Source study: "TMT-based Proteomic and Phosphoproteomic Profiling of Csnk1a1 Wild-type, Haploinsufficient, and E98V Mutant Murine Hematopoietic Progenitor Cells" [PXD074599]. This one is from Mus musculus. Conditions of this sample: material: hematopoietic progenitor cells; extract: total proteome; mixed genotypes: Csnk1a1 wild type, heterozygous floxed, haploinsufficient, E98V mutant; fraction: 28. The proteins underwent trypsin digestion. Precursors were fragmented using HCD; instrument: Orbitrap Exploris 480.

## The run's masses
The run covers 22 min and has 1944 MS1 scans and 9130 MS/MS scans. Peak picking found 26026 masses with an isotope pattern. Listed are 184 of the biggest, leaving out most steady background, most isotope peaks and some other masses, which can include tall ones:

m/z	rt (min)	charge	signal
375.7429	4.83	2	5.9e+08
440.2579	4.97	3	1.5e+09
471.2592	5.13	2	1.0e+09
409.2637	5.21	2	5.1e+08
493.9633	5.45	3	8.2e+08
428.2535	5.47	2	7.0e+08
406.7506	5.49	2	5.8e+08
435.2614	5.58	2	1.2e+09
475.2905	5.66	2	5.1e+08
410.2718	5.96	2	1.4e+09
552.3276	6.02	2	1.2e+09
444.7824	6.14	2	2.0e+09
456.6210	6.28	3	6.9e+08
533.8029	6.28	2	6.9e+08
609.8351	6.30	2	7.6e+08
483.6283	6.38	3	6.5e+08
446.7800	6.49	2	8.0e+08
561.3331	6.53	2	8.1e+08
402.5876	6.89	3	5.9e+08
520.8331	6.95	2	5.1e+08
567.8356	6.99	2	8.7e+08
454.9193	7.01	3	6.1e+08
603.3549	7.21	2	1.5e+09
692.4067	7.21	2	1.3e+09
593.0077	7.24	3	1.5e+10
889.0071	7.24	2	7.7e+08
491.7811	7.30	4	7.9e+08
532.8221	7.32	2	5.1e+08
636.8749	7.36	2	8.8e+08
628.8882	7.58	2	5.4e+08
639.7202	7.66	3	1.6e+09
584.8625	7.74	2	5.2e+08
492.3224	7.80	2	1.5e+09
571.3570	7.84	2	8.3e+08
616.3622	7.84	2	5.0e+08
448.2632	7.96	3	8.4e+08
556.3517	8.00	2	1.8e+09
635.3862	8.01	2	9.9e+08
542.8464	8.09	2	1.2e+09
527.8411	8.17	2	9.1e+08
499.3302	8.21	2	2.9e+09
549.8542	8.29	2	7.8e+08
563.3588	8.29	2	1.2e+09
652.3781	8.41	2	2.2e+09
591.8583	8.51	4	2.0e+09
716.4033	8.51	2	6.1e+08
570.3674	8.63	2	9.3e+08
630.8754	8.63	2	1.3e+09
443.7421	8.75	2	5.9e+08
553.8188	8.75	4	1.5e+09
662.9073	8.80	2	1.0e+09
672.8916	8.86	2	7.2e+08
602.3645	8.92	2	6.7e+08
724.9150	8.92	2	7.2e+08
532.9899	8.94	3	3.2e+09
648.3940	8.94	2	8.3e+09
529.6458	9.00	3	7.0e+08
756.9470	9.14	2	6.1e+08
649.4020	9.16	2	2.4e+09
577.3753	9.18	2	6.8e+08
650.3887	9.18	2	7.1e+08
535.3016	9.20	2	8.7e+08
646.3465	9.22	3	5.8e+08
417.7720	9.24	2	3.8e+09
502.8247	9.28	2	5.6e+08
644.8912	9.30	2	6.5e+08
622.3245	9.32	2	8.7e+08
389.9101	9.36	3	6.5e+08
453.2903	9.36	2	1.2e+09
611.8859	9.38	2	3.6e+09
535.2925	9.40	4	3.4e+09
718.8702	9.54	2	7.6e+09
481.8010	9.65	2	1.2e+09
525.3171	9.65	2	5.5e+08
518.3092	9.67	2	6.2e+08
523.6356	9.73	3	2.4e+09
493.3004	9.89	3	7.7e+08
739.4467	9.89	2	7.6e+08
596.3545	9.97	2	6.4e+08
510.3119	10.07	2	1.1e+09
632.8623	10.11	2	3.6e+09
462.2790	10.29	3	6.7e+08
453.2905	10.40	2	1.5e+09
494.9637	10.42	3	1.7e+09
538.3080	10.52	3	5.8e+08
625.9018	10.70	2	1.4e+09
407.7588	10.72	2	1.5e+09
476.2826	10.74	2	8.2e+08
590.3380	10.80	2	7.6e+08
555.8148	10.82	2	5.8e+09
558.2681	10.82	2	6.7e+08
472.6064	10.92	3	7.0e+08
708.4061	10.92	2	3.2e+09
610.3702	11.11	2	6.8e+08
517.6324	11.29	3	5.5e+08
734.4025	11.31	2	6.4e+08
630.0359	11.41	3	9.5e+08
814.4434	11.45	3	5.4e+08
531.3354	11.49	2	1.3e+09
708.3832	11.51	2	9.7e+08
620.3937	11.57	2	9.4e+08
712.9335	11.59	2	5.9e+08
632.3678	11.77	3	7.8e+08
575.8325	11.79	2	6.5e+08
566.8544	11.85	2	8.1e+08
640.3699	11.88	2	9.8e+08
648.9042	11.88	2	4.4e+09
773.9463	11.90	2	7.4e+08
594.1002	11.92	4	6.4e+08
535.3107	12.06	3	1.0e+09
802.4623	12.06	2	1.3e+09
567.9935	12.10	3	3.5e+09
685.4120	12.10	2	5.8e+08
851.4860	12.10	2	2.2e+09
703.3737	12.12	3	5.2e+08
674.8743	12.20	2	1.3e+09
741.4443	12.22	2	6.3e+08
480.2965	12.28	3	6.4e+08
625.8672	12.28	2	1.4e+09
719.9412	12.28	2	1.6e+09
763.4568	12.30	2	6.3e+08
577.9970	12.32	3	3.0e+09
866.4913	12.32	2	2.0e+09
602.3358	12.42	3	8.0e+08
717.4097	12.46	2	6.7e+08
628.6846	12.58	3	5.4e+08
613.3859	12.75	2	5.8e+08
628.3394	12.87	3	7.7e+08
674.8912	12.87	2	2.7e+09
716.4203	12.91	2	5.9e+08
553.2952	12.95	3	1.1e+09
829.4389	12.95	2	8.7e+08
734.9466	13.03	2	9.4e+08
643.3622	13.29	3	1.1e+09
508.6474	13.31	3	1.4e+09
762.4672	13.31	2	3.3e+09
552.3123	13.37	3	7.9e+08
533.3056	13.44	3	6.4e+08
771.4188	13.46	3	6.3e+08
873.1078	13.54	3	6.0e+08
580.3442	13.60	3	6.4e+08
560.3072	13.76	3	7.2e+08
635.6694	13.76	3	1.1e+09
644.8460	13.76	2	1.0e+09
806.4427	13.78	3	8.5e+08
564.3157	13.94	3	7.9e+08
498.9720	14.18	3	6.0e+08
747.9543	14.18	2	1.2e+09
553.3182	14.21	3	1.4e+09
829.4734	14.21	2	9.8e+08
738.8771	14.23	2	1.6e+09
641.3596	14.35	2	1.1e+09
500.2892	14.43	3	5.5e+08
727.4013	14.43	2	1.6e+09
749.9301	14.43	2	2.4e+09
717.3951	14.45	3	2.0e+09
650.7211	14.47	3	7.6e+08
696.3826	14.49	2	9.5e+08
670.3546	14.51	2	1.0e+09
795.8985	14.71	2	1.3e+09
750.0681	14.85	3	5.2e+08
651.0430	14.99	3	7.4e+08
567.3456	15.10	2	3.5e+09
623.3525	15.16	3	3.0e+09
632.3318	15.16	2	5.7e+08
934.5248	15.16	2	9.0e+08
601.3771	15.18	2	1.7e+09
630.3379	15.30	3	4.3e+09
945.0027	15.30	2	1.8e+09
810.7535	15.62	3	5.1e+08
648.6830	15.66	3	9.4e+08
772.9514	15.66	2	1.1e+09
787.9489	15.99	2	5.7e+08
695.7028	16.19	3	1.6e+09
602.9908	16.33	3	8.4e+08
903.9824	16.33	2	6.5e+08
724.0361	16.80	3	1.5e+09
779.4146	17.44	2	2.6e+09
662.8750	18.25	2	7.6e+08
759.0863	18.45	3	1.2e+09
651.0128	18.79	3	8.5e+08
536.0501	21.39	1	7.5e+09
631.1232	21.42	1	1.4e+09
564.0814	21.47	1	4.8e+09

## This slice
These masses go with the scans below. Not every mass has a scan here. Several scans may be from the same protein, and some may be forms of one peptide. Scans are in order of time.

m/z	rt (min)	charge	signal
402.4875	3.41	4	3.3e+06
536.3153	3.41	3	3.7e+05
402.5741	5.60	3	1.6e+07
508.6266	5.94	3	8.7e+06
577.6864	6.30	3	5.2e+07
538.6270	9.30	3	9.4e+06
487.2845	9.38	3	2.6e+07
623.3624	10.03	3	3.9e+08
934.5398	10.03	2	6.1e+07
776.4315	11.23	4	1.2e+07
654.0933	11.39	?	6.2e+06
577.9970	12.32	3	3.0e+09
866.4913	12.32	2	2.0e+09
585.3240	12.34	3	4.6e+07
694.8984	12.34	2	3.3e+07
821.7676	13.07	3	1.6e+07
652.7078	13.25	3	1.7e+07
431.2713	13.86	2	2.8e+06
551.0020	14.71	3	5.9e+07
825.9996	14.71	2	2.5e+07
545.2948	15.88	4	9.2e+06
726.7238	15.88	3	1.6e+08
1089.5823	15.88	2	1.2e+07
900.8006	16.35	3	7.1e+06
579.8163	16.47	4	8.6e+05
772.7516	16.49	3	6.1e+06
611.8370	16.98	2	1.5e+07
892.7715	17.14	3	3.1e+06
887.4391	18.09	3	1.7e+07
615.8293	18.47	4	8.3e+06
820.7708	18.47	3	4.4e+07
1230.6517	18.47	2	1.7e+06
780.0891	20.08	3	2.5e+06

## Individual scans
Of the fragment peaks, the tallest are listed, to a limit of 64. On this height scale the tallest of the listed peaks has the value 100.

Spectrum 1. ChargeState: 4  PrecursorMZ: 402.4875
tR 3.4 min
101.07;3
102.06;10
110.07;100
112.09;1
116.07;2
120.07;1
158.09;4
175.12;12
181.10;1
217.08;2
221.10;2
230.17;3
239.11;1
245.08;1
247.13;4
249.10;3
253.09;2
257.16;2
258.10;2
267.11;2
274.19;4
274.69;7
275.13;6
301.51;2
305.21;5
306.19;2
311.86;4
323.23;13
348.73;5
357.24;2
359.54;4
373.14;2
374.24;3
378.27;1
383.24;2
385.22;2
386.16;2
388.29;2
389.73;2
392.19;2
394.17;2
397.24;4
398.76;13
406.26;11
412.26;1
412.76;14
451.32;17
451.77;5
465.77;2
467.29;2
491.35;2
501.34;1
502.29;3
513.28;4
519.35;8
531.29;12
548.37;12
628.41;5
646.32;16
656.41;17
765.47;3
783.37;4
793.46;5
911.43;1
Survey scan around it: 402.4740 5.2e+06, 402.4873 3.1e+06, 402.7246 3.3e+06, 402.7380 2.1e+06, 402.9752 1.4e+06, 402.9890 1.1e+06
Fragment assignments:
451.32  y1 +K(+304.21)
548.37  y2 +P
274.69  y2++
406.26  b1 +(+304.21)-T
519.35  b2 +I
656.41  b3 +H
793.46  b4 +H
397.24  b4++
465.77  b5++ +H
501.34  b2-H2O
378.27  a1
491.35  a2
628.41  a3
765.47  a4
239.11  internal HE-CO
247.13  internal HH-CO
249.10  internal HE-H2O
267.11  internal HE
275.13  internal HH
102.06  immonium E
110.07  immonium H
305.21  tag ion
Assignment: (+304.21)-TIHHHEPK(+304.21)
Assignment confidence: 0.99
Other contenders: none
From: AT-rich interactive domain-containing protein 4A (Arid4a, F8VPQ2)

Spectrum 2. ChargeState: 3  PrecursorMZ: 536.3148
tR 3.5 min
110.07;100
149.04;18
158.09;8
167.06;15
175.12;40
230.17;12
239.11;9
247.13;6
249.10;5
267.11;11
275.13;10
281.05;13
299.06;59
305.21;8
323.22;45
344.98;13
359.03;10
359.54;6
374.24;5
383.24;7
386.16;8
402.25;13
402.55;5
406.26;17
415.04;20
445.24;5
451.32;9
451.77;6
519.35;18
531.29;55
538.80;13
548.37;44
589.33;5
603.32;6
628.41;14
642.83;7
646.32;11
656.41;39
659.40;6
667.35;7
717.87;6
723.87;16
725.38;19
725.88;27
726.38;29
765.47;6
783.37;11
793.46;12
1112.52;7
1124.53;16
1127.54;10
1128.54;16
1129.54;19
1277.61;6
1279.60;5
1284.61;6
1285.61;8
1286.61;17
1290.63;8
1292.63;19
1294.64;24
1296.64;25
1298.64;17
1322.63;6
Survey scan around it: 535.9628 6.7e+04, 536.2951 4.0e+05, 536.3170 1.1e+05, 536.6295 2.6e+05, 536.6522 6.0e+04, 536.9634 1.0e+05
Same neutral mass as scan 1, in a different charge state and at about the same time. Recurring here: scan 1's b1, b2, b3, b4, y1 and y2.
Fragment assignments:
451.32  y1 +K(+304.21)
548.37  y2 +P
406.26  b1 +(+304.21)-T
519.35  b2 +I
656.41  b3 +H
793.46  b4 +H
659.40  y3-H2O
628.41  a3
765.47  a4
110.07  immonium H
305.21  tag ion
Assignment: (+304.21)-TIHHHEPK(+304.21)
Assignment confidence: 0.99
Other contenders: none
From: AT-rich interactive domain-containing protein 4A (Arid4a, F8VPQ2)

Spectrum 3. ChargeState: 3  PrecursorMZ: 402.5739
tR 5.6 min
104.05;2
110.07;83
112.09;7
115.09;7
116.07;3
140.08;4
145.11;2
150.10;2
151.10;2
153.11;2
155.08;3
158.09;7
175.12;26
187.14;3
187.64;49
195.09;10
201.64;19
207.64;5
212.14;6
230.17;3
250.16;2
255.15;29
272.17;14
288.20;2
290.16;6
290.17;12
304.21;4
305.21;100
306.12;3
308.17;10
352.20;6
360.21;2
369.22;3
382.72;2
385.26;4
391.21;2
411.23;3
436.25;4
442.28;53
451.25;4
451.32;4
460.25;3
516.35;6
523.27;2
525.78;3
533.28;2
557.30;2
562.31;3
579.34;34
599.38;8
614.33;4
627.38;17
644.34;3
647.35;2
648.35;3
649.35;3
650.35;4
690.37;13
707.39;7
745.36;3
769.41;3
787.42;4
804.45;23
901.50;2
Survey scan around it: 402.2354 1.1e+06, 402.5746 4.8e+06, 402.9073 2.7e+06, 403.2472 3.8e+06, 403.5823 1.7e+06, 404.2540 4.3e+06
Fragment assignments:
175.12  y1 +R
272.17  y2 +P
385.26  y3 +L
442.28  y4 +G
579.34  y5 +H
290.17  y5++
707.39  y6 +Q
804.45  y7 +P
627.38  b3 +(+304.21)-PPQ
382.72  b4++ +H
411.23  b5++ +G
158.09  y1-NH3
255.15  y2-NH3
562.31  y5-NH3
690.37  y6-NH3
787.42  y7-NH3
599.38  a3
195.09  internal HG
308.17  internal HGL
533.28  internal PQHGL
110.07  immonium H
112.09  immonium R-NH3
305.21  tag ion
Assignment: (+304.21)-PPQHGLPR
Assignment confidence: 0.99
Other contenders: none
From: Fatty acid synthase (Fasn, P19096)

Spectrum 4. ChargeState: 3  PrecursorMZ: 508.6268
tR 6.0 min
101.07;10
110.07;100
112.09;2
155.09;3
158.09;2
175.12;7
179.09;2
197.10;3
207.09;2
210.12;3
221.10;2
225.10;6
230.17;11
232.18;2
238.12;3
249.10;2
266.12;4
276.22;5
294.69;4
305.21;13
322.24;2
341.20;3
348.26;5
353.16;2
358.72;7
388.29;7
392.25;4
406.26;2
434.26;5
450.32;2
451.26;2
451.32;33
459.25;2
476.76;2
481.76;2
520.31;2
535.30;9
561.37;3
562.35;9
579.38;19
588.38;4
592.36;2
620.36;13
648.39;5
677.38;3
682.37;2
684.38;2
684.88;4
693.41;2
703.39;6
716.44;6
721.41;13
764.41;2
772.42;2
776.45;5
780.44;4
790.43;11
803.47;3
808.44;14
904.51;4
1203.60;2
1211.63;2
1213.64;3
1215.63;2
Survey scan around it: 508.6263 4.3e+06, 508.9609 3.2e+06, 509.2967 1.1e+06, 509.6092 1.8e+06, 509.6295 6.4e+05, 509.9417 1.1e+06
Fragment assignments:
451.32  y1 +K(+304.21)
579.38  y2 +Q
716.44  y3 +H
358.72  y3++
803.47  y4 +S
904.51  y5 +T
392.25  b1 +(+304.21)-S
620.36  b3 +DL
721.41  b4 +T
808.44  b5 +S
561.37  y2-H2O
562.35  y2-NH3
703.39  b4-H2O
790.43  b5-H2O
592.36  a3
693.41  a4
780.44  a5
197.10  internal SH-CO
207.09  internal SH-H2O
225.10  internal SH
266.12  internal HQ
353.16  internal SHQ
101.07  immonium Q
110.07  immonium H
305.21  tag ion
Assignment: (+304.21)-SDLTSHQK(+304.21)
Assignment confidence: 0.99
Other contenders: none
From: Zinc finger protein 809 (Zfp809, G3X9G7)

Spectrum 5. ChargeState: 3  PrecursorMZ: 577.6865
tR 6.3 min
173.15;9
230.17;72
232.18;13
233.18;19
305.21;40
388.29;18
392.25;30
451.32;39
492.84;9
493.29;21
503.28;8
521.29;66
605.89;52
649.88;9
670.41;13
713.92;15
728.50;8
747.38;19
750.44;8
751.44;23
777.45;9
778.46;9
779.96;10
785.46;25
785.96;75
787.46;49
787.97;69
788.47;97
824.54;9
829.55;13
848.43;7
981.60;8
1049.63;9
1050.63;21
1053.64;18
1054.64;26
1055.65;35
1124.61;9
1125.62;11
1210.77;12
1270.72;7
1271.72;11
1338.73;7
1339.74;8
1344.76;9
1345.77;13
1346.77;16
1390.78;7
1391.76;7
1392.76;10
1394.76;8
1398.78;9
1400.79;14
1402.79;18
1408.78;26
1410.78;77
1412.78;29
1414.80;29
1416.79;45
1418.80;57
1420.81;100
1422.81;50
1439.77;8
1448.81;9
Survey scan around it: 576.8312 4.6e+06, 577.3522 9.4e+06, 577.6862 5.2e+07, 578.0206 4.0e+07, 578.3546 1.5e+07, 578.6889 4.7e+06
Fragment assignments:
451.32  y1 +K(+304.21)
492.84  y3++ +TK(+304.21)
1210.77  y5 +PE
605.89  y5++
670.41  y6++ +E
392.25  b1 +(+304.21)-S
521.29  b2 +E
747.38  b4 +PE
848.43  b5 +T
503.28  b2-H2O
493.29  a2
305.21  tag ion
Assignment: (+304.21)-SEPETK(+304.21)K(+304.21)
Assignment confidence: 0.80
Other contenders: none
From: DNA repair nuclease/redox regulator APEX1 (Apex1, P28352), if the peptide is right

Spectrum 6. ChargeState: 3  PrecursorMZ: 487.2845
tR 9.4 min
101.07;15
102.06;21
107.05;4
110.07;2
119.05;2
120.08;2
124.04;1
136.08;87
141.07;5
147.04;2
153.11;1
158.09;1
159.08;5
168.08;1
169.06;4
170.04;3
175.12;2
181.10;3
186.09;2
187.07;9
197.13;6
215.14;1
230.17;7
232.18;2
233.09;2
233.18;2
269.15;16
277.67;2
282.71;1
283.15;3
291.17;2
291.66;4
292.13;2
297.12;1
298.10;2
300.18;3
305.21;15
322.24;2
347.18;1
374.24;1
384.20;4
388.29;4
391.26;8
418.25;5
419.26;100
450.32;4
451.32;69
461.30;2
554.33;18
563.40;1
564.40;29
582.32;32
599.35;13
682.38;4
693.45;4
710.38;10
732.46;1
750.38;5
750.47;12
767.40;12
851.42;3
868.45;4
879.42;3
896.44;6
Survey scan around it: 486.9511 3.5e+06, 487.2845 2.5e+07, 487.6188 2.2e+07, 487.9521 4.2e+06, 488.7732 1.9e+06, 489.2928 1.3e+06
Fragment assignments:
451.32  y1 +K(+304.21)
564.40  y2 +L
282.71  y2++
693.45  y3 +E
750.47  y4 +G
419.26  b1 +(+304.21)-N
582.32  b2 +Y
710.38  b3 +Q
767.40  b4 +G
896.44  b5 +E
732.46  y4-H2O
750.38  b4-NH3
879.42  b5-NH3
391.26  a1
554.33  a2
682.38  a3
868.45  a5
158.09  internal QG-CO
159.08  internal GE-CO
169.06  internal GE-H2O
186.09  internal QG
187.07  internal GE
292.13  internal YQ
101.07  immonium Q
102.06  immonium E
136.08  immonium Y
305.21  tag ion
Assignment: (+304.21)-NYQGELK(+304.21)
Assignment confidence: 0.99
Other contenders: none
From: Elongation factor G, mitochondrial (Gfm1, Q8K0D5)

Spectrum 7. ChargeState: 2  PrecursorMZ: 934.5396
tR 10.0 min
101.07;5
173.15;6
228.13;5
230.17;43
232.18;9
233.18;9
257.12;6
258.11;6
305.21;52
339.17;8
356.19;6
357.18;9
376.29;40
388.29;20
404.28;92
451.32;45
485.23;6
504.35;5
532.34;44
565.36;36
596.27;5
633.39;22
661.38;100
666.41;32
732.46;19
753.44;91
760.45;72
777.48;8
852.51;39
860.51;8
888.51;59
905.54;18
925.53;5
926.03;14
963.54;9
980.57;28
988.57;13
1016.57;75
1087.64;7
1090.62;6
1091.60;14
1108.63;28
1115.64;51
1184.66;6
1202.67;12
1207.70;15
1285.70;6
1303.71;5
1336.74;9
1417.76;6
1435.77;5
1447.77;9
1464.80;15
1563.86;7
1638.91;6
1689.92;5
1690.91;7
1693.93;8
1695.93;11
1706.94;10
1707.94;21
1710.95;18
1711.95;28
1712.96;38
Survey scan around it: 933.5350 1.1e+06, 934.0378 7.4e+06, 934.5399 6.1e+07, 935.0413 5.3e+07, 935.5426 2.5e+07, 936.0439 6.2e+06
Fragment assignments:
451.32  y1 +K(+304.21)
565.36  y2 +N
666.41  y3 +T
753.44  y4 +S
852.51  y5 +V
980.57  y6 +Q
1108.63  y7 +Q
1207.70  y8 +V
1336.74  y9 +E
1464.80  y10 +Q
404.28  b1 +(+304.21)-V
532.34  b2 +Q
661.38  b3 +E
760.45  b4 +V
888.51  b5 +Q
1016.57  b6 +Q
1115.64  b7 +V
1202.67  b8 +S
1303.71  b9 +T
1417.76  b10 +N
963.54  y6-NH3
1090.62  y7-H2O
1091.60  y7-NH3
1447.77  y10-NH3
1184.66  b8-H2O
1285.70  b9-H2O
376.29  a1
504.35  a2
633.39  a3
732.46  a4
860.51  a5
988.57  a6
1087.64  a7
925.53  p-H2O++
926.03  p-NH3++
228.13  internal VQ
257.12  internal QQ
258.11  internal QE
339.17  internal QEV-H2O
356.19  internal VQQ
357.18  internal QEV
485.23  internal QEVQ
101.07  immonium Q
305.21  tag ion
Assignment: (+304.21)-VQEVQQVSTNK(+304.21)
Assignment confidence: 0.99
Other contenders: none
From: Fatty acid synthase (Fasn, P19096)

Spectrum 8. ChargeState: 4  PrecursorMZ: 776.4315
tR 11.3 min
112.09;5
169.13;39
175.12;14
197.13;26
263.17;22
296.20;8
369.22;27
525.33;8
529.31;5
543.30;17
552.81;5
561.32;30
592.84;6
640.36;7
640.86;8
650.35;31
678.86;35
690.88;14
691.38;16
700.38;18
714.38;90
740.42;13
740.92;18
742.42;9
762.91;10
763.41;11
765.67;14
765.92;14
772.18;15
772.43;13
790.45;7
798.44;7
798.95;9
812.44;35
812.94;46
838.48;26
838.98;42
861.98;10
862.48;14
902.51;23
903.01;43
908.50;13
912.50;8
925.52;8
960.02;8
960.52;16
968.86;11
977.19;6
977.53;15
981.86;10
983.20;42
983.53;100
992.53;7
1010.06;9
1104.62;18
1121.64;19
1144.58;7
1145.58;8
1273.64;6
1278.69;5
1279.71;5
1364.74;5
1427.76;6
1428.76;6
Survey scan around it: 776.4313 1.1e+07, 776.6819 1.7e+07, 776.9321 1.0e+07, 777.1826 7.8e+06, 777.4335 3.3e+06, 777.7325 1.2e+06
Fragment assignments:
175.12  y1 +R
369.22  y3 +PP
525.33  y4 +R
263.17  y4++
925.52  y8
1121.64  y10 +PV
561.32  y10++
1279.71  y12 +GT
640.36  y12++
690.88  y13++ +T
740.42  y14++ +V
838.48  y16++ +PV
902.51  y18++ +GA
960.02  y19++ +D
543.30  b8++
592.84  b9++ +V
650.35  b10++ +D
678.86  b11++ +G
1427.76  b12 +A
714.38  b12++
762.91  b13++ +P
812.44  b14++ +V
861.98  b15++ +V
912.50  b16++ +T
908.50  y8-NH3
1104.62  y10-NH3
552.81  y10-NH3++
742.42  b5-NH3
772.18  p-NH3++++
169.13  internal PV-CO
197.13  internal PV
296.20  internal PVV
112.09  immonium R-NH3
640.86  y12++ isotope
691.38  y13++ isotope
740.92  y14++ isotope
763.41  b13++ isotope
772.43  p-NH3++++ isotope
812.94  b14++ isotope
838.98  y16++ isotope
862.48  b15++ isotope
903.01  y18++ isotope
960.52  y19++ isotope
1428.76  b12 isotope
Assignment: (+304.21)-SRGPGPTQVDGAPVVTGTPVGTLERPPR
Assignment confidence: 0.99
Other contenders: none
From: Phosphoinositide 3-kinase adapter protein 1 (Pik3ap1, Q9EQ32)

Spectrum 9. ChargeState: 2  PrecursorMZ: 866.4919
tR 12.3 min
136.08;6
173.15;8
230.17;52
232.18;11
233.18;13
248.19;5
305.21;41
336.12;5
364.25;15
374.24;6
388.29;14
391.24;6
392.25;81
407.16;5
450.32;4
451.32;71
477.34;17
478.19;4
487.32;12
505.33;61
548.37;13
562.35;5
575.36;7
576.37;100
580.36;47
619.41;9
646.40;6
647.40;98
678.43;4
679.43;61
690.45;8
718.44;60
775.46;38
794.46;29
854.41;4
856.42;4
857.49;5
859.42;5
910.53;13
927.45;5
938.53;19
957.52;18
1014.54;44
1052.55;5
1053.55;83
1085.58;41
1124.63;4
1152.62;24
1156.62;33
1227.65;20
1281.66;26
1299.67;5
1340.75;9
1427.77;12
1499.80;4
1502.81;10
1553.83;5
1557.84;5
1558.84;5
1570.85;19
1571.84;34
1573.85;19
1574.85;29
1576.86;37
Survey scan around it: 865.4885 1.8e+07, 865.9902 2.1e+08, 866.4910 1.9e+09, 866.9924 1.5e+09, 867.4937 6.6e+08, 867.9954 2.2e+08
Fragment assignments:
451.32  y1 +K(+304.21)
580.36  y2 +E
679.43  y3 +V
794.46  y4 +D
957.52  y5 +Y
1014.54  y6 +G
1085.58  y7 +A
1156.62  y8 +A
1227.65  y9 +A
1340.75  y10 +L
392.25  b1 +(+304.21)-S
505.33  b2 +L
576.37  b3 +A
647.40  b4 +A
718.44  b5 +A
775.46  b6 +G
938.53  b7 +Y
1053.55  b8 +D
1152.62  b9 +V
1281.66  b10 +E
562.35  y2-H2O
487.32  b2-H2O
364.25  a1
477.34  a2
548.37  a3
619.41  a4
690.45  a5
910.53  a7
1124.63  a9
857.49  p-H2O++
336.12  internal GYD
407.16  internal AGYD
136.08  immonium Y
305.21  tag ion
Assignment: (+304.21)-SLAAAGYDVEK(+304.21)
Assignment confidence: 0.99
Other contenders: none
From: Histone H1.1 (H1-1, P43275)

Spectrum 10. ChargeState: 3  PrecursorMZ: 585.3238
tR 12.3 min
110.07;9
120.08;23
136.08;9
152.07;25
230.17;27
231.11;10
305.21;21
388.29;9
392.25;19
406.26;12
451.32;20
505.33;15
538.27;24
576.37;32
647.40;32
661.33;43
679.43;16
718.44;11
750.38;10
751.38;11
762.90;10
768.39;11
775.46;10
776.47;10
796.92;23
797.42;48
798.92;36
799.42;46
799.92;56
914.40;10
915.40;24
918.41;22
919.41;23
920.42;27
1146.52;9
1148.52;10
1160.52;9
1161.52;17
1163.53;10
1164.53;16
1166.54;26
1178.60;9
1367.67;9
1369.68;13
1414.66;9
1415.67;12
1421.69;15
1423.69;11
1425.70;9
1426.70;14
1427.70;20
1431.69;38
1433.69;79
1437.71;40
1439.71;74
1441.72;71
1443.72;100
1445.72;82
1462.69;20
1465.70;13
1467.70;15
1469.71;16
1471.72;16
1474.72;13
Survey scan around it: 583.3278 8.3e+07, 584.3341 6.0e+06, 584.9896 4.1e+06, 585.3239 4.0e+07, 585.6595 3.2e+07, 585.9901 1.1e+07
Fragment assignments:
451.32  y1 +K(+304.21)
679.43  y3 +VE
1178.60  y8
392.25  b1 +(+304.21)-S
505.33  b2 +L
576.37  b3 +A
647.40  b4 +A
718.44  b5 +A
775.46  b6 +G
136.08  immonium Y
305.21  tag ion
Assignment: (+304.21)-SLAAAGYDVEK(+304.21) plus a sodium ion in place of a proton (+21.982 Da), site not determined
Assignment confidence: 0.40
Other contenders: none
From: Histone H1.1 (H1-1, P43275), if the peptide is right

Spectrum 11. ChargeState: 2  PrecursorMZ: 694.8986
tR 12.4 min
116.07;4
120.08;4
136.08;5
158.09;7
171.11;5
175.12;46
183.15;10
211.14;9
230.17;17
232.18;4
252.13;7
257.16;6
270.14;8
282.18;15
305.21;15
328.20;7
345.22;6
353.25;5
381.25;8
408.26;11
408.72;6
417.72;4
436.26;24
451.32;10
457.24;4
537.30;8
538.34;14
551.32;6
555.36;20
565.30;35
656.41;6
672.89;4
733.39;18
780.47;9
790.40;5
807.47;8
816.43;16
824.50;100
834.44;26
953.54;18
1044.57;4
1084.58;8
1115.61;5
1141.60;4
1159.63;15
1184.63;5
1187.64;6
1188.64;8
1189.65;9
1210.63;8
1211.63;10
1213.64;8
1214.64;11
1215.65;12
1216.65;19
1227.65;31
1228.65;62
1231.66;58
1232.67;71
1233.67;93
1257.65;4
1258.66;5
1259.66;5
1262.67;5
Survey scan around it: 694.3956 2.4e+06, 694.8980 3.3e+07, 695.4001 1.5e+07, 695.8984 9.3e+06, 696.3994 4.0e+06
Fragment assignments:
175.12  y1 +R
345.22  y3 +AV
555.36  y5 +PL
656.41  y6 +T
824.50  y8 +PA
953.54  y9 +E
436.26  b1 +(+304.21)-M
565.30  b2 +E
733.39  b4 +PA
834.44  b5 +T
1044.57  b7 +PL
1115.61  b8 +A
158.09  y1-NH3
257.16  y2-NH3
328.20  y3-NH3
538.34  y5-NH3
807.47  y8-NH3
816.43  b5-H2O
408.26  a1
537.30  a2
252.13  internal PAT-H2O
270.14  internal PAT
282.18  internal PLA
381.25  internal PLAV
551.32  internal PATPLA
305.21  tag ion
Assignment: (+304.21)-MEPATPLAVR
Assignment confidence: 0.99
Other contenders: none
From: Rab3 GTPase-activating protein non-catalytic subunit (Rab3gap2, Q8BMG7)

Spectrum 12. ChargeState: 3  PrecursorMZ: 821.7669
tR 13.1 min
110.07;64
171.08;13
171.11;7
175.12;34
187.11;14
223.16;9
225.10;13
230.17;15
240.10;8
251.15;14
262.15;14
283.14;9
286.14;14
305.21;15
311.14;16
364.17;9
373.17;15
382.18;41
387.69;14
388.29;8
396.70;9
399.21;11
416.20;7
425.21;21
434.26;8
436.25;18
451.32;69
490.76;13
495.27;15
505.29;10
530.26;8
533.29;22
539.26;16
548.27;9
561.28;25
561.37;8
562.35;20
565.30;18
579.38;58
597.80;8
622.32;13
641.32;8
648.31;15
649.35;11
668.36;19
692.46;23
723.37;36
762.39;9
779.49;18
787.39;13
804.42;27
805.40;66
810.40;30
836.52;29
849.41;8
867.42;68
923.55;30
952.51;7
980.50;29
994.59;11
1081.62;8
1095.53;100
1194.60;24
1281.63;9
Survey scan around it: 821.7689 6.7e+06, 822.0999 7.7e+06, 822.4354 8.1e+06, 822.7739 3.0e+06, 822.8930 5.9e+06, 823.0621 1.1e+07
Fragment assignments:
451.32  y1 +K(+304.21)
579.38  y2 +Q
692.46  y3 +L
779.49  y4 +S
836.52  y5 +G
923.55  y6 +S
994.59  y7 +A
1081.62  y8 +S
436.25  b1 +(+304.21)-M
565.30  b2 +E
622.32  b3 +G
723.37  b4 +T
810.40  b5 +S
867.42  b6 +G
980.50  b7 +L
1095.53  b8 +D
1194.60  b9 +V
1281.63  b10 +S
561.37  y2-H2O
562.35  y2-NH3
849.41  b6-H2O
952.51  a7
171.11  internal GL
187.11  internal VS
286.14  internal GLD
373.17  internal SGLD
305.21  tag ion
Assignment: (+304.21)-MEGTSGLDVSTSASGSLQK(+304.21)
Assignment confidence: 0.99
Other contenders: none
From: Mitotic spindle assembly checkpoint protein MAD1 (Mad1l1, Q9WTX8)

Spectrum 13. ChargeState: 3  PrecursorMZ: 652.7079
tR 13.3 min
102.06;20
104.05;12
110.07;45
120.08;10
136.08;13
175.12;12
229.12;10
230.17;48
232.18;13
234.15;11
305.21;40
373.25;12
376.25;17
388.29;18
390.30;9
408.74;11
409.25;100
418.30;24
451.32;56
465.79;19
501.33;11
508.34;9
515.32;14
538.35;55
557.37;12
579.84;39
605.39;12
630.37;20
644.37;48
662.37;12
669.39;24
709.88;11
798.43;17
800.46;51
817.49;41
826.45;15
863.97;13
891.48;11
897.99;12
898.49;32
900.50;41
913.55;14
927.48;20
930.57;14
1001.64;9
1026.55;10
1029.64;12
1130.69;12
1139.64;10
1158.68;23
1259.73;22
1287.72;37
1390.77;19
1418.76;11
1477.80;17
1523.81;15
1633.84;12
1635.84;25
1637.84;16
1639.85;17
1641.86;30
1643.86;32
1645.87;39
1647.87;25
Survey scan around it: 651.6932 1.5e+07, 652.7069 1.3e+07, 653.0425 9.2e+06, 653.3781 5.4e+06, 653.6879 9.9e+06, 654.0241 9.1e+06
Fragment assignments:
451.32  y1 +K(+304.21)
538.35  y2 +S
669.39  y3 +M
798.43  y4 +E
927.48  y5 +E
1026.55  y6 +V
1139.64  y7 +I
418.30  b1 +(+304.21)-I
817.49  b4 +RQD
409.25  b4++
930.57  b5 +I
465.79  b5++
1029.64  b6 +V
515.32  b6++
1158.68  b7 +E
579.84  b7++
1287.72  b8 +E
644.37  b8++
1418.76  b9 +M
709.88  b9++
557.37  b2-NH3
800.46  b4-NH3
913.55  b5-NH3
390.30  a1
1001.64  a6
1130.69  a7
1259.73  a8
1390.77  a9
229.12  internal DI
102.06  immonium E
104.05  immonium M
305.21  tag ion
Assignment: (+304.21)-IRQDIVEEMSK(+304.21)
Assignment confidence: 0.99
Other contenders: none
From: Terminal uridylyltransferase 4 (Tut4, B2RX14)

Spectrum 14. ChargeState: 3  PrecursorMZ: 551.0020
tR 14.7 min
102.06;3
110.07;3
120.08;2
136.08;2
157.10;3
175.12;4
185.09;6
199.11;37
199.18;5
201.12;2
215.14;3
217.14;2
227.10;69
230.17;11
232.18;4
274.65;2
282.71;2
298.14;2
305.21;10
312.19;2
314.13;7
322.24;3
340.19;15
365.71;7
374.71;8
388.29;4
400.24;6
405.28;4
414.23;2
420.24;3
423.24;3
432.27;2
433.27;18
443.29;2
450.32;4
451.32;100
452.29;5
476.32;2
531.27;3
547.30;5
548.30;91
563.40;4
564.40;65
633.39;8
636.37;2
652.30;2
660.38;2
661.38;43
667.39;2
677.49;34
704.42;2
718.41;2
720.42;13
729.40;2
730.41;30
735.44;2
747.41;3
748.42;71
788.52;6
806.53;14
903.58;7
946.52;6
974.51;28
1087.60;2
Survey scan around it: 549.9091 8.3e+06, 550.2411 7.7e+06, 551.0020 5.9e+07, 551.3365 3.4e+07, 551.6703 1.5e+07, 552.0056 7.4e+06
Fragment assignments:
451.32  y1 +K(+304.21)
564.40  y2 +L
282.71  y2++
677.49  y3 +L
806.53  y4 +E
903.58  y5 +P
452.29  y5++
433.27  b1 +(+304.21)-Q
548.30  b2 +D
661.38  b3 +L
748.42  b4 +S
974.51  b6 +PE
1087.60  b7 +L
788.52  y4-H2O
443.29  y5-H2O++
531.27  b2-NH3
730.41  b4-H2O
405.28  a1
633.39  a3
720.42  a4
946.52  a6
157.10  internal SP-CO
185.09  internal SP
199.11  internal PE-CO
201.12  internal LS
227.10  internal PE
314.13  internal SPE
340.19  internal PEL
102.06  immonium E
305.21  tag ion
Assignment: (+304.21)-QDLSPELLK(+304.21)
Assignment confidence: 0.99
Other contenders: none
From: Rab3 GTPase-activating protein non-catalytic subunit (Rab3gap2, Q8BMG7)

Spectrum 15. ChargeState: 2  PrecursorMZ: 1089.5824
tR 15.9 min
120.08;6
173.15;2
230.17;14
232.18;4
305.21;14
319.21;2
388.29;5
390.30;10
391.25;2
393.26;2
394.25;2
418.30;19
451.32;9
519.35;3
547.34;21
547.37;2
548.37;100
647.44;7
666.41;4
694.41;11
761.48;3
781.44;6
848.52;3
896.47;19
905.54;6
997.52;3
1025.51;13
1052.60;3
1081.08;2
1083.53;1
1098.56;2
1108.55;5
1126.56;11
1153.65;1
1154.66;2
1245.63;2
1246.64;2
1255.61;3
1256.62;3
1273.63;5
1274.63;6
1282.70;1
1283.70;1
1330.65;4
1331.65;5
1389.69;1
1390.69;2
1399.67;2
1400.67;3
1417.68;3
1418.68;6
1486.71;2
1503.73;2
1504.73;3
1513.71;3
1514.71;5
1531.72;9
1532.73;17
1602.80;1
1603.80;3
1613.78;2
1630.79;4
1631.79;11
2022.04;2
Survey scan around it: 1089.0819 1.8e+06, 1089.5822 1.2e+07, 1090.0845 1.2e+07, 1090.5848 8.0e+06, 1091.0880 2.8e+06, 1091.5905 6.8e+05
Fragment assignments:
451.32  y1 +K(+304.21)
548.37  y2 +P
647.44  y3 +V
761.48  y4 +N
848.52  y5 +S
905.54  y6 +G
1052.60  y7 +F
1153.65  y8 +T
1282.70  y9 +E
418.30  b1 +(+304.21)-L
547.34  b2 +E
694.41  b3 +F
781.44  b4 +S
896.47  b5 +D
1025.51  b6 +E
1126.56  b7 +T
1273.63  b8 +F
1330.65  b9 +G
1417.68  b10 +S
1531.72  b11 +N
1630.79  b12 +V
1108.55  b7-H2O
1255.61  b8-H2O
1399.67  b10-H2O
1513.71  b11-H2O
390.30  a1
519.35  a2
666.41  a3
997.52  a6
1098.56  a7
1245.63  a8
1389.69  a10
1503.73  a11
1602.80  a12
1081.08  p-NH3++
120.08  immonium F
305.21  tag ion
1154.66  y8 isotope
1246.64  a8 isotope
1256.62  b8-H2O isotope
1274.63  b8 isotope
1283.70  y9 isotope
1331.65  b9 isotope
1390.69  a10 isotope
1400.67  b10-H2O isotope
1504.73  a11 isotope
1514.71  b11-H2O isotope
1532.73  b11 isotope
Assignment: (+304.21)-LEFSDETFGSNVPK(+304.21)
Assignment confidence: 0.99
Other contenders: none
From: Elongation factor G, mitochondrial (Gfm1, Q8K0D5)

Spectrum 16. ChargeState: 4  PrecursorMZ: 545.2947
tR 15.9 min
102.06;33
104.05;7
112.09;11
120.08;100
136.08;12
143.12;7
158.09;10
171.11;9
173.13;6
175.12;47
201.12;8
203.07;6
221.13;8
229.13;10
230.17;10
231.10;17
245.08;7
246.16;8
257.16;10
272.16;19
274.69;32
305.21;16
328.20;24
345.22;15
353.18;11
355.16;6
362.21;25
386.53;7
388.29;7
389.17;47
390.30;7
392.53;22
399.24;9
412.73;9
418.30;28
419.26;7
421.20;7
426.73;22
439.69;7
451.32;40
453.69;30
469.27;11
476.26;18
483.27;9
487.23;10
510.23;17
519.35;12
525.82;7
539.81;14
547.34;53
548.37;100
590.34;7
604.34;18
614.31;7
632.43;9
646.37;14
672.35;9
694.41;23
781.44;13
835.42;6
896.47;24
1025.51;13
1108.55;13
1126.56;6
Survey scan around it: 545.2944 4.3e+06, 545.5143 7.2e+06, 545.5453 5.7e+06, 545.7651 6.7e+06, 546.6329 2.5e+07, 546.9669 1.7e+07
Same neutral mass as scan 15, at another charge and at about the same time. Recurring here: that scan's b2, b3, b4, b5, b6, b7, y1 and y2.
Fragment assignments:
451.32  y1 +K(+304.21)
548.37  y2 +P
274.69  y2++
418.30  b1 +(+304.21)-L
547.34  b2 +E
694.41  b3 +F
781.44  b4 +S
896.47  b5 +D
1025.51  b6 +E
1126.56  b7 +T
1108.55  b7-H2O
390.30  a1
519.35  a2
203.07  internal SD
231.10  internal ET
245.08  internal DE
102.06  immonium E
120.08  immonium F
305.21  tag ion
Assignment: (+304.21)-LEFSDETFGSNVPK(+304.21)
Assignment confidence: 0.99
Other contenders: none
From: Elongation factor G, mitochondrial (Gfm1, Q8K0D5)

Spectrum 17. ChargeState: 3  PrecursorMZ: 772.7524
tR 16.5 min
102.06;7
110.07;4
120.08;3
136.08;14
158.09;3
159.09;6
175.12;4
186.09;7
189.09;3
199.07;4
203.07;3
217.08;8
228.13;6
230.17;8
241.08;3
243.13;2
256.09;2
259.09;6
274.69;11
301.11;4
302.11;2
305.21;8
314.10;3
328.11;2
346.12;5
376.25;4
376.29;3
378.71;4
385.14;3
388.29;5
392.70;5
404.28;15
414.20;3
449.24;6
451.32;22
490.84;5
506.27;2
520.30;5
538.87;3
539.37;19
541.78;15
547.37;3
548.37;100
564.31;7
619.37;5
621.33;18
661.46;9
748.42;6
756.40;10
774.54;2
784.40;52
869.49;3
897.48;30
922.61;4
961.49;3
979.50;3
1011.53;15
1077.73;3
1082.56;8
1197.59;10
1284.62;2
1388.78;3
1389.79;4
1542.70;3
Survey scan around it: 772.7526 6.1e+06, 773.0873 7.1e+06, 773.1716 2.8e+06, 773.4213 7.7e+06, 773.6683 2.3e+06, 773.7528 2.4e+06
Fragment assignments:
451.32  y1 +K(+304.21)
548.37  y2 +P
274.69  y2++
661.46  y3 +L
774.54  y4 +L
404.28  b1 +(+304.21)-V
564.31  b2 +C(+57.02)
621.33  b3 +G
784.40  b4 +Y
897.48  b5 +L
1011.53  b6 +N
1082.56  b7 +A
1197.59  b8 +D
1284.62  b9 +S
1542.70  b11 +EE
376.29  a1
756.40  a4
869.49  a5
158.09  internal NA-CO
186.09  internal NA
189.09  internal SE-CO
199.07  internal SE-H2O
203.07  internal DS
217.08  internal SE
228.13  internal LN
241.08  internal EE-H2O
243.13  internal EL
259.09  internal EE
301.11  internal NAD
328.11  internal SEE-H2O
346.12  internal SEE
414.20  internal LNAD
102.06  immonium E
136.08  immonium Y
305.21  tag ion
Assignment: (+304.21)-VC(+57.02)GYLNADSEELLPK(+304.21)
Assignment confidence: 0.99
Other contenders: none
From: Disintegrin and metalloproteinase domain-containing protein 17 (Adam17, Q9Z0F8)

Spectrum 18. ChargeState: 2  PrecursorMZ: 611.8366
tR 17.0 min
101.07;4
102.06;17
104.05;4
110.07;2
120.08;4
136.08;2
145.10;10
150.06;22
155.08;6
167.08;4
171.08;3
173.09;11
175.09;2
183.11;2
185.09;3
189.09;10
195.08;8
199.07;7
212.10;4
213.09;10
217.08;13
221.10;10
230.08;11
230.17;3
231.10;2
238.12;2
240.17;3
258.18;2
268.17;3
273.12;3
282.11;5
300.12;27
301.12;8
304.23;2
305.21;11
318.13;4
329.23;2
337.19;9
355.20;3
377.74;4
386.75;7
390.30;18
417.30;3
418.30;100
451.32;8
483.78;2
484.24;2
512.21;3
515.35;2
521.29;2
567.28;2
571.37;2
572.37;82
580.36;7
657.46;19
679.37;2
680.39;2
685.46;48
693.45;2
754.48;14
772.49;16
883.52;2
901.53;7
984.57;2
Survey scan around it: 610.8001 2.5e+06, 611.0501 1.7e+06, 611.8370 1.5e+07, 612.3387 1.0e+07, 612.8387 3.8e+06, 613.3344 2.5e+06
Fragment assignments:
150.06  y1 +M
221.10  y2 +A
418.30  b1 +(+304.21)-L
515.35  b2 +P
572.37  b3 +G
685.46  b4 +I
772.49  b5 +S
901.53  b6 +E
754.48  b5-H2O
883.52  b6-H2O
984.57  b7-H2O
390.30  a1
657.46  a4
145.10  internal TA-CO
155.08  internal PG
173.09  internal TA
189.09  internal SE-CO
199.07  internal SE-H2O
213.09  internal ET-H2O
217.08  internal SE
231.10  internal ET
268.17  internal PGI
300.12  internal SET-H2O
318.13  internal SET
355.20  internal PGIS
484.24  internal PGISE
102.06  immonium E
104.05  immonium M
305.21  tag ion
Assignment: (+304.21)-LPGISETAM
Assignment confidence: 0.99
Other contenders: none
From: Succinate dehydrogenase [ubiquinone] flavoprotein subunit, mitochondrial (Sdha, Q8K2B3)

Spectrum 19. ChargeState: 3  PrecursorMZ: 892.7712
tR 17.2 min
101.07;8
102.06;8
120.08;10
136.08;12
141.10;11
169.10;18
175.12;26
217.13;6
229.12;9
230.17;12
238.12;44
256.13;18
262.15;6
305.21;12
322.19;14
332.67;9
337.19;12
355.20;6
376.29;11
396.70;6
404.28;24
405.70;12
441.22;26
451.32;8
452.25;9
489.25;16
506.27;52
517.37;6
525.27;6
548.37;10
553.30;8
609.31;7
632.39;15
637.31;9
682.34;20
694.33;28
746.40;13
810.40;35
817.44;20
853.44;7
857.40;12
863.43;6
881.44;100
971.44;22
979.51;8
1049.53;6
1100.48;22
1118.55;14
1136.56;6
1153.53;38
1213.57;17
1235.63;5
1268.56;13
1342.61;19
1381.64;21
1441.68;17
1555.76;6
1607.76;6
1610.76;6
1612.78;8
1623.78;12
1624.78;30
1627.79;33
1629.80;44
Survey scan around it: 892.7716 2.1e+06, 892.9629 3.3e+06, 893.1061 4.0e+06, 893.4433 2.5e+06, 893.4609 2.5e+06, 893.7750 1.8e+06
Fragment assignments:
175.12  y1 +R
262.15  y2 +S
506.27  y4 +PF
637.31  y5 +M
694.33  y6 +G
857.40  y7 +Y
971.44  y8 +N
1100.48  y9 +E
1213.57  y10 +L
1342.61  y11 +E
1441.68  y12 +V
1627.79  y14 +SV
452.25  b1 +(+304.21)-M(+15.99)
553.30  b2 +T
682.34  b3 +E
810.40  b4 +Q
881.44  b5 +A
1049.53  b7 +PA
1136.56  b8 +S
1235.63  b9 +V
489.25  y4-NH3
1610.76  y14-NH3
746.40  b4-CH4SO
817.44  b5-CH4SO
863.43  b5-H2O
1118.55  b8-H2O
853.44  a5
141.10  internal AP-CO
169.10  internal AP
229.12  internal VE
238.12  internal PAS-H2O
256.13  internal PAS
355.20  internal PASV
101.07  immonium Q
102.06  immonium E
120.08  immonium F
136.08  immonium Y
305.21  tag ion
Assignment: (+304.21)-M(+15.99)TEQAPASVVELENYGMPFSR
Assignment confidence: 0.99
Other contenders: none
From: Succinate dehydrogenase [ubiquinone] flavoprotein subunit, mitochondrial (Sdha, Q8K2B3)

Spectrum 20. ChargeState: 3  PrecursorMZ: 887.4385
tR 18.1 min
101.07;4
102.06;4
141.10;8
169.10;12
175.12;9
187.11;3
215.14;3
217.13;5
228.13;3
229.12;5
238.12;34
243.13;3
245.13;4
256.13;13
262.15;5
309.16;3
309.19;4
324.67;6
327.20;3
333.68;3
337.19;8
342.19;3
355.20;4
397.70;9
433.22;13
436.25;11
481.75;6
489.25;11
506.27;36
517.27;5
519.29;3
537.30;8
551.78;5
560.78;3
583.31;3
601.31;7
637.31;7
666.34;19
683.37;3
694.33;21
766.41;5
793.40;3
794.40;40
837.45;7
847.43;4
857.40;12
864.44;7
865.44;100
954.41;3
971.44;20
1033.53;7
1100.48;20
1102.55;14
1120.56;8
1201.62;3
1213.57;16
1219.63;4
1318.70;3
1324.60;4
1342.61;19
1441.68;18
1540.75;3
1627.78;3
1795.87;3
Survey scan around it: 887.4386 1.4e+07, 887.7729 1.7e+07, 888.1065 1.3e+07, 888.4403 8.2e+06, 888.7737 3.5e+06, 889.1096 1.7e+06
Compared with scan 19, this peptide measures about 16.00 Da lighter. Shared peaks include that scan's y6, y7, y8, y9, y10, y11, y12 and y14. Moved by the same mass: that scan's b1 to 436.25, b2 to 537.30, b3 to 666.34, b4 to 794.40, b5 to 865.44.
Fragment assignments:
175.12  y1 +R
262.15  y2 +S
506.27  y4 +PF
637.31  y5 +M
694.33  y6 +G
857.40  y7 +Y
971.44  y8 +N
1100.48  y9 +E
1213.57  y10 +L
1342.61  y11 +E
1441.68  y12 +V
1540.75  y13 +V
1627.78  y14 +S
1795.87  y16 +PA
436.25  b1 +(+304.21)-M
537.30  b2 +T
666.34  b3 +E
794.40  b4 +Q
865.44  b5 +A
1033.53  b7 +PA
1120.56  b8 +S
1219.63  b9 +V
1318.70  b10 +V
489.25  y4-NH3
954.41  y8-NH3
1324.60  y11-H2O
519.29  b2-H2O
847.43  b5-H2O
1102.55  b8-H2O
1201.62  b9-H2O
766.41  a4
837.45  a5
141.10  internal AP-CO
169.10  internal AP
187.11  internal SV
215.14  internal EL-CO
217.13  internal PF-CO
229.12  internal VE
238.12  internal PAS-H2O
243.13  internal EL
245.13  internal PF
256.13  internal PAS
355.20  internal PASV
583.31  internal PASVVE
101.07  immonium Q
102.06  immonium E
Assignment: (+304.21)-MTEQAPASVVELENYGMPFSR
Assignment confidence: 0.99
Other contenders: none
From: Succinate dehydrogenase [ubiquinone] flavoprotein subunit, mitochondrial (Sdha, Q8K2B3)

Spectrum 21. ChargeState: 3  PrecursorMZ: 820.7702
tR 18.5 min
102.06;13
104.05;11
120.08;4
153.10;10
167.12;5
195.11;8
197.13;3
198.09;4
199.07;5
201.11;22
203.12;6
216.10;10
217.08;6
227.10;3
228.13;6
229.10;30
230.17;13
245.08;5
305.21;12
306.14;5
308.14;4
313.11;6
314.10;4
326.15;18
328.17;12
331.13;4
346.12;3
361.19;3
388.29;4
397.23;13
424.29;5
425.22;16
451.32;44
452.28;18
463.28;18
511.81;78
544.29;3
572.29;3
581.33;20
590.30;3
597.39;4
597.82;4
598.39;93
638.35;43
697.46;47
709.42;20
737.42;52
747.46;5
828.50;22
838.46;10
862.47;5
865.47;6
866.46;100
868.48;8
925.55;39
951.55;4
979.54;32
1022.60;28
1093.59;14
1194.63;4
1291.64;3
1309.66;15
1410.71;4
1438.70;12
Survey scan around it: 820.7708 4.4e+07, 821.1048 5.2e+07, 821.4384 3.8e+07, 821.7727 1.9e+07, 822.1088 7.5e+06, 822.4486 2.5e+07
Fragment assignments:
451.32  y1 +K(+304.21)
598.39  y2 +F
697.46  y3 +V
828.50  y4 +M
925.55  y5 +P
463.28  y5++
1022.60  y6 +P
511.81  y6++
452.28  b1 +(+304.21)-F
581.33  b2 +E
638.35  b3 +G
737.42  b4 +V
866.46  b5 +E
979.54  b6 +L
1093.59  b7 +N
1194.63  b8 +T
1309.66  b9 +D
1438.70  b10 +E
1291.64  b9-H2O
424.29  a1
709.42  a4
838.46  a5
951.55  a6
1410.71  a10
167.12  internal PP-CO
195.11  internal PP
198.09  internal NT-H2O
199.07  internal TD-H2O
201.11  internal PM-CO
216.10  internal NT
217.08  internal TD
227.10  internal EP
228.13  internal LN
229.10  internal PM
245.08  internal DE
313.11  internal NTD-H2O
326.15  internal PPM
328.17  internal PMV
331.13  internal NTD
346.12  internal TDE
425.22  internal PPMV
572.29  internal PPMVF
102.06  immonium E
104.05  immonium M
120.08  immonium F
305.21  tag ion
Assignment: (+304.21)-FEGVELNTDEPPMVFK(+304.21)
Assignment confidence: 0.99
Other contenders: none
From: Ubiquitin carboxyl-terminal hydrolase 14 (Usp14, Q9JMA1)

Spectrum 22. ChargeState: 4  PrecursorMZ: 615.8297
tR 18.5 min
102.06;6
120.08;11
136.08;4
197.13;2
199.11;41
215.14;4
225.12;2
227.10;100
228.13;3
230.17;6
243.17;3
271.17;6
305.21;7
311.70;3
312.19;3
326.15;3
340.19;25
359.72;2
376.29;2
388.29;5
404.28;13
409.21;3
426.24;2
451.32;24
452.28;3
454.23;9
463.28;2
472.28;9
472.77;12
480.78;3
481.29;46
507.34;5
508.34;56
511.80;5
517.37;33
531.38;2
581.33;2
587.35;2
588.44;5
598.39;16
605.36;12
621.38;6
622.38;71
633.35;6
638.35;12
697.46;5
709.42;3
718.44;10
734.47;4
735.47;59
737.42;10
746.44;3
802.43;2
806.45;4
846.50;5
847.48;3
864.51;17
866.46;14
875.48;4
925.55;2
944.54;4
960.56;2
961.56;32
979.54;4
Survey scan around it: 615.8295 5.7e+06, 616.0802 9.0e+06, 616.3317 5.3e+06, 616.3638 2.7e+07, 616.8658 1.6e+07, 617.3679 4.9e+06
The same neutral mass as scan 21, at another charge and at about the same time. The peaks in common include scan 21's b5, b6, y1, y2, y3, y5, y5++ and y6++.
Fragment assignments:
451.32  y1 +K(+304.21)
598.39  y2 +F
697.46  y3 +V
925.55  y5 +PM
463.28  y5++
511.80  y6++ +P
452.28  b1 +(+304.21)-F
581.33  b2 +E
638.35  b3 +G
737.42  b4 +V
866.46  b5 +E
979.54  b6 +L
709.42  a4
102.06  immonium E
120.08  immonium F
305.21  tag ion
Assignment: (+304.21)-FEGVELNTDEPPMVFK(+304.21)
Assignment confidence: 0.90
Other contenders: none
From: Ubiquitin carboxyl-terminal hydrolase 14 (Usp14, Q9JMA1)

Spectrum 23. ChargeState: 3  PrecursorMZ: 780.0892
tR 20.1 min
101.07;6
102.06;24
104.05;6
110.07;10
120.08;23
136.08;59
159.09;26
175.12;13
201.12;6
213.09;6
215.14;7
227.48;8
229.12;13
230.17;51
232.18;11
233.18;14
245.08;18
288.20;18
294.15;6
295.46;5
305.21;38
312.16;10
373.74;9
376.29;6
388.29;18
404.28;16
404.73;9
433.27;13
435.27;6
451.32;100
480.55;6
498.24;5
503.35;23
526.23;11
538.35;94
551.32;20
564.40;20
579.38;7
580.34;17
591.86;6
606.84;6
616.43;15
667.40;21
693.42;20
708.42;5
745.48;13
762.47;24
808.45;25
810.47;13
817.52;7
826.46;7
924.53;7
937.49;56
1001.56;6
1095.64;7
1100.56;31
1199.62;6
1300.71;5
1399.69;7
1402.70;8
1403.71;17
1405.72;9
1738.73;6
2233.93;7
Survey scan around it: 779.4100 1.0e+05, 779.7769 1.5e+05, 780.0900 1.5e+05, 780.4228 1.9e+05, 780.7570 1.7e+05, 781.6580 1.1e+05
Fragment assignments:
451.32  y1 +K(+304.21)
564.40  y2 +L
810.47  y4 +DM
433.27  b1 +(+304.21)-Q
580.34  b2 +F
693.42  b3 +I
808.45  b4 +D
937.49  b5 +E
1100.56  b6 +Y
1199.62  b7 +V
101.07  immonium Q
102.06  immonium E
104.05  immonium M
120.08  immonium F
136.08  immonium Y
305.21  tag ion
Assignment: (+304.21)-QFIDEYVETVDMLK(+304.21)
Assignment confidence: 0.99
Other contenders: none
From: Phosphoinositide 3-kinase adapter protein 1 (Pik3ap1, Q9EQ32)

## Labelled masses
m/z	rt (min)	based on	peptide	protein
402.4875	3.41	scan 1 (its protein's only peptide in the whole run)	(+304.21)-TIHHHEPK(+304.21)	Arid4a (rests on one peptide)
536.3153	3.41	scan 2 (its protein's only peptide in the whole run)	(+304.21)-TIHHHEPK(+304.21)	Arid4a (rests on one peptide)
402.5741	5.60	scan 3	(+304.21)-PPQHGLPR	Fasn
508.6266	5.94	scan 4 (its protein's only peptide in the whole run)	(+304.21)-SDLTSHQK(+304.21)	Zfp809 (rests on one peptide)
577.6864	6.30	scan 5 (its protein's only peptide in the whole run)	(+304.21)-SEPETK(+304.21)K(+304.21) (uncertain)	Apex1, if the peptide is right (rests on one peptide)
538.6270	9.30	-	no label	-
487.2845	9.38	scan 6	(+304.21)-NYQGELK(+304.21)	Gfm1
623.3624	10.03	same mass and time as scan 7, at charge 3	(+304.21)-VQEVQQVSTNK(+304.21)	Fasn
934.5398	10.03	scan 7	(+304.21)-VQEVQQVSTNK(+304.21)	Fasn
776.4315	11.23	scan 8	(+304.21)-SRGPGPTQVDGAPVVTGTPVGTLERPPR	Pik3ap1
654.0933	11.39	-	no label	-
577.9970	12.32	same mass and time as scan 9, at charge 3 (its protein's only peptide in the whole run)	(+304.21)-SLAAAGYDVEK(+304.21)	H1-1 (rests on one peptide)
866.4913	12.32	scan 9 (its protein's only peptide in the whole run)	(+304.21)-SLAAAGYDVEK(+304.21)	H1-1 (rests on one peptide)
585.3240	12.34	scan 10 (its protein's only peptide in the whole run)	(+304.21)-SLAAAGYDVEK(+304.21) plus a sodium ion in place of a proton (+21.982 Da), site not determined (only a guess)	H1-1, if the peptide is right (rests on one peptide)
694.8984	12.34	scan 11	(+304.21)-MEPATPLAVR	Rab3gap2
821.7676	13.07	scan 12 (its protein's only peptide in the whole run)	(+304.21)-MEGTSGLDVSTSASGSLQK(+304.21)	Mad1l1 (rests on one peptide)
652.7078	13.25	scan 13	(+304.21)-IRQDIVEEMSK(+304.21)	Tut4
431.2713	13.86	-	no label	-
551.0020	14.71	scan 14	(+304.21)-QDLSPELLK(+304.21)	Rab3gap2
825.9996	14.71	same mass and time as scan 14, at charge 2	(+304.21)-QDLSPELLK(+304.21)	Rab3gap2
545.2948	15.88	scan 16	(+304.21)-LEFSDETFGSNVPK(+304.21)	Gfm1
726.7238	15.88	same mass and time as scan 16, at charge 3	(+304.21)-LEFSDETFGSNVPK(+304.21)	Gfm1
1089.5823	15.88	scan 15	(+304.21)-LEFSDETFGSNVPK(+304.21)	Gfm1
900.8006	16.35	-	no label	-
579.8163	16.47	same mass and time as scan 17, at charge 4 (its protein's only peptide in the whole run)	(+304.21)-VC(+57.02)GYLNADSEELLPK(+304.21)	Adam17 (rests on one peptide)
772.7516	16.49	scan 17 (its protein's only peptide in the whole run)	(+304.21)-VC(+57.02)GYLNADSEELLPK(+304.21)	Adam17 (rests on one peptide)
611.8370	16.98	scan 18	(+304.21)-LPGISETAM	Sdha
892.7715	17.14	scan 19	(+304.21)-M(+15.99)TEQAPASVVELENYGMPFSR	Sdha
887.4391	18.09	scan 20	(+304.21)-MTEQAPASVVELENYGMPFSR	Sdha
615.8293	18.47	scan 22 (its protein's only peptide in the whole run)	(+304.21)-FEGVELNTDEPPMVFK(+304.21)	Usp14 (rests on one peptide)
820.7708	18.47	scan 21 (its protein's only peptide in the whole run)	(+304.21)-FEGVELNTDEPPMVFK(+304.21)	Usp14 (rests on one peptide)
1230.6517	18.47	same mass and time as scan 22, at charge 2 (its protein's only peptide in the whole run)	(+304.21)-FEGVELNTDEPPMVFK(+304.21)	Usp14 (rests on one peptide)
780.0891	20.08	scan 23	(+304.21)-QFIDEYVETVDMLK(+304.21)	Pik3ap1

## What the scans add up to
- Scans 3 and 7: 2 peptides of Fatty acid synthase (Fasn, P19096). These scans cover residues 479-489 and 1168-1175 of its 2504 residues.
- Scans 6, 15 and 16: 2 peptides of Elongation factor G, mitochondrial (Gfm1, Q8K0D5). These scans cover residues 373-379 and 567-580 of its 751 residues.
- Scans 8 and 23: 2 peptides of Phosphoinositide 3-kinase adapter protein 1 (Pik3ap1, Q9EQ32). These scans cover residues 390-403 and 757-784 of its 811 residues.
- Scans 11 and 14: 2 peptides of Rab3 GTPase-activating protein non-catalytic subunit (Rab3gap2, Q8BMG7). These scans cover residues 366-375 and 947-955 of its 1366 residues.
- Scans 18, 19 and 20: 2 peptides of Succinate dehydrogenase [ubiquinone] flavoprotein subunit, mitochondrial (Sdha, Q8K2B3). These scans cover residues 142-162 and 380-388 of its 664 residues.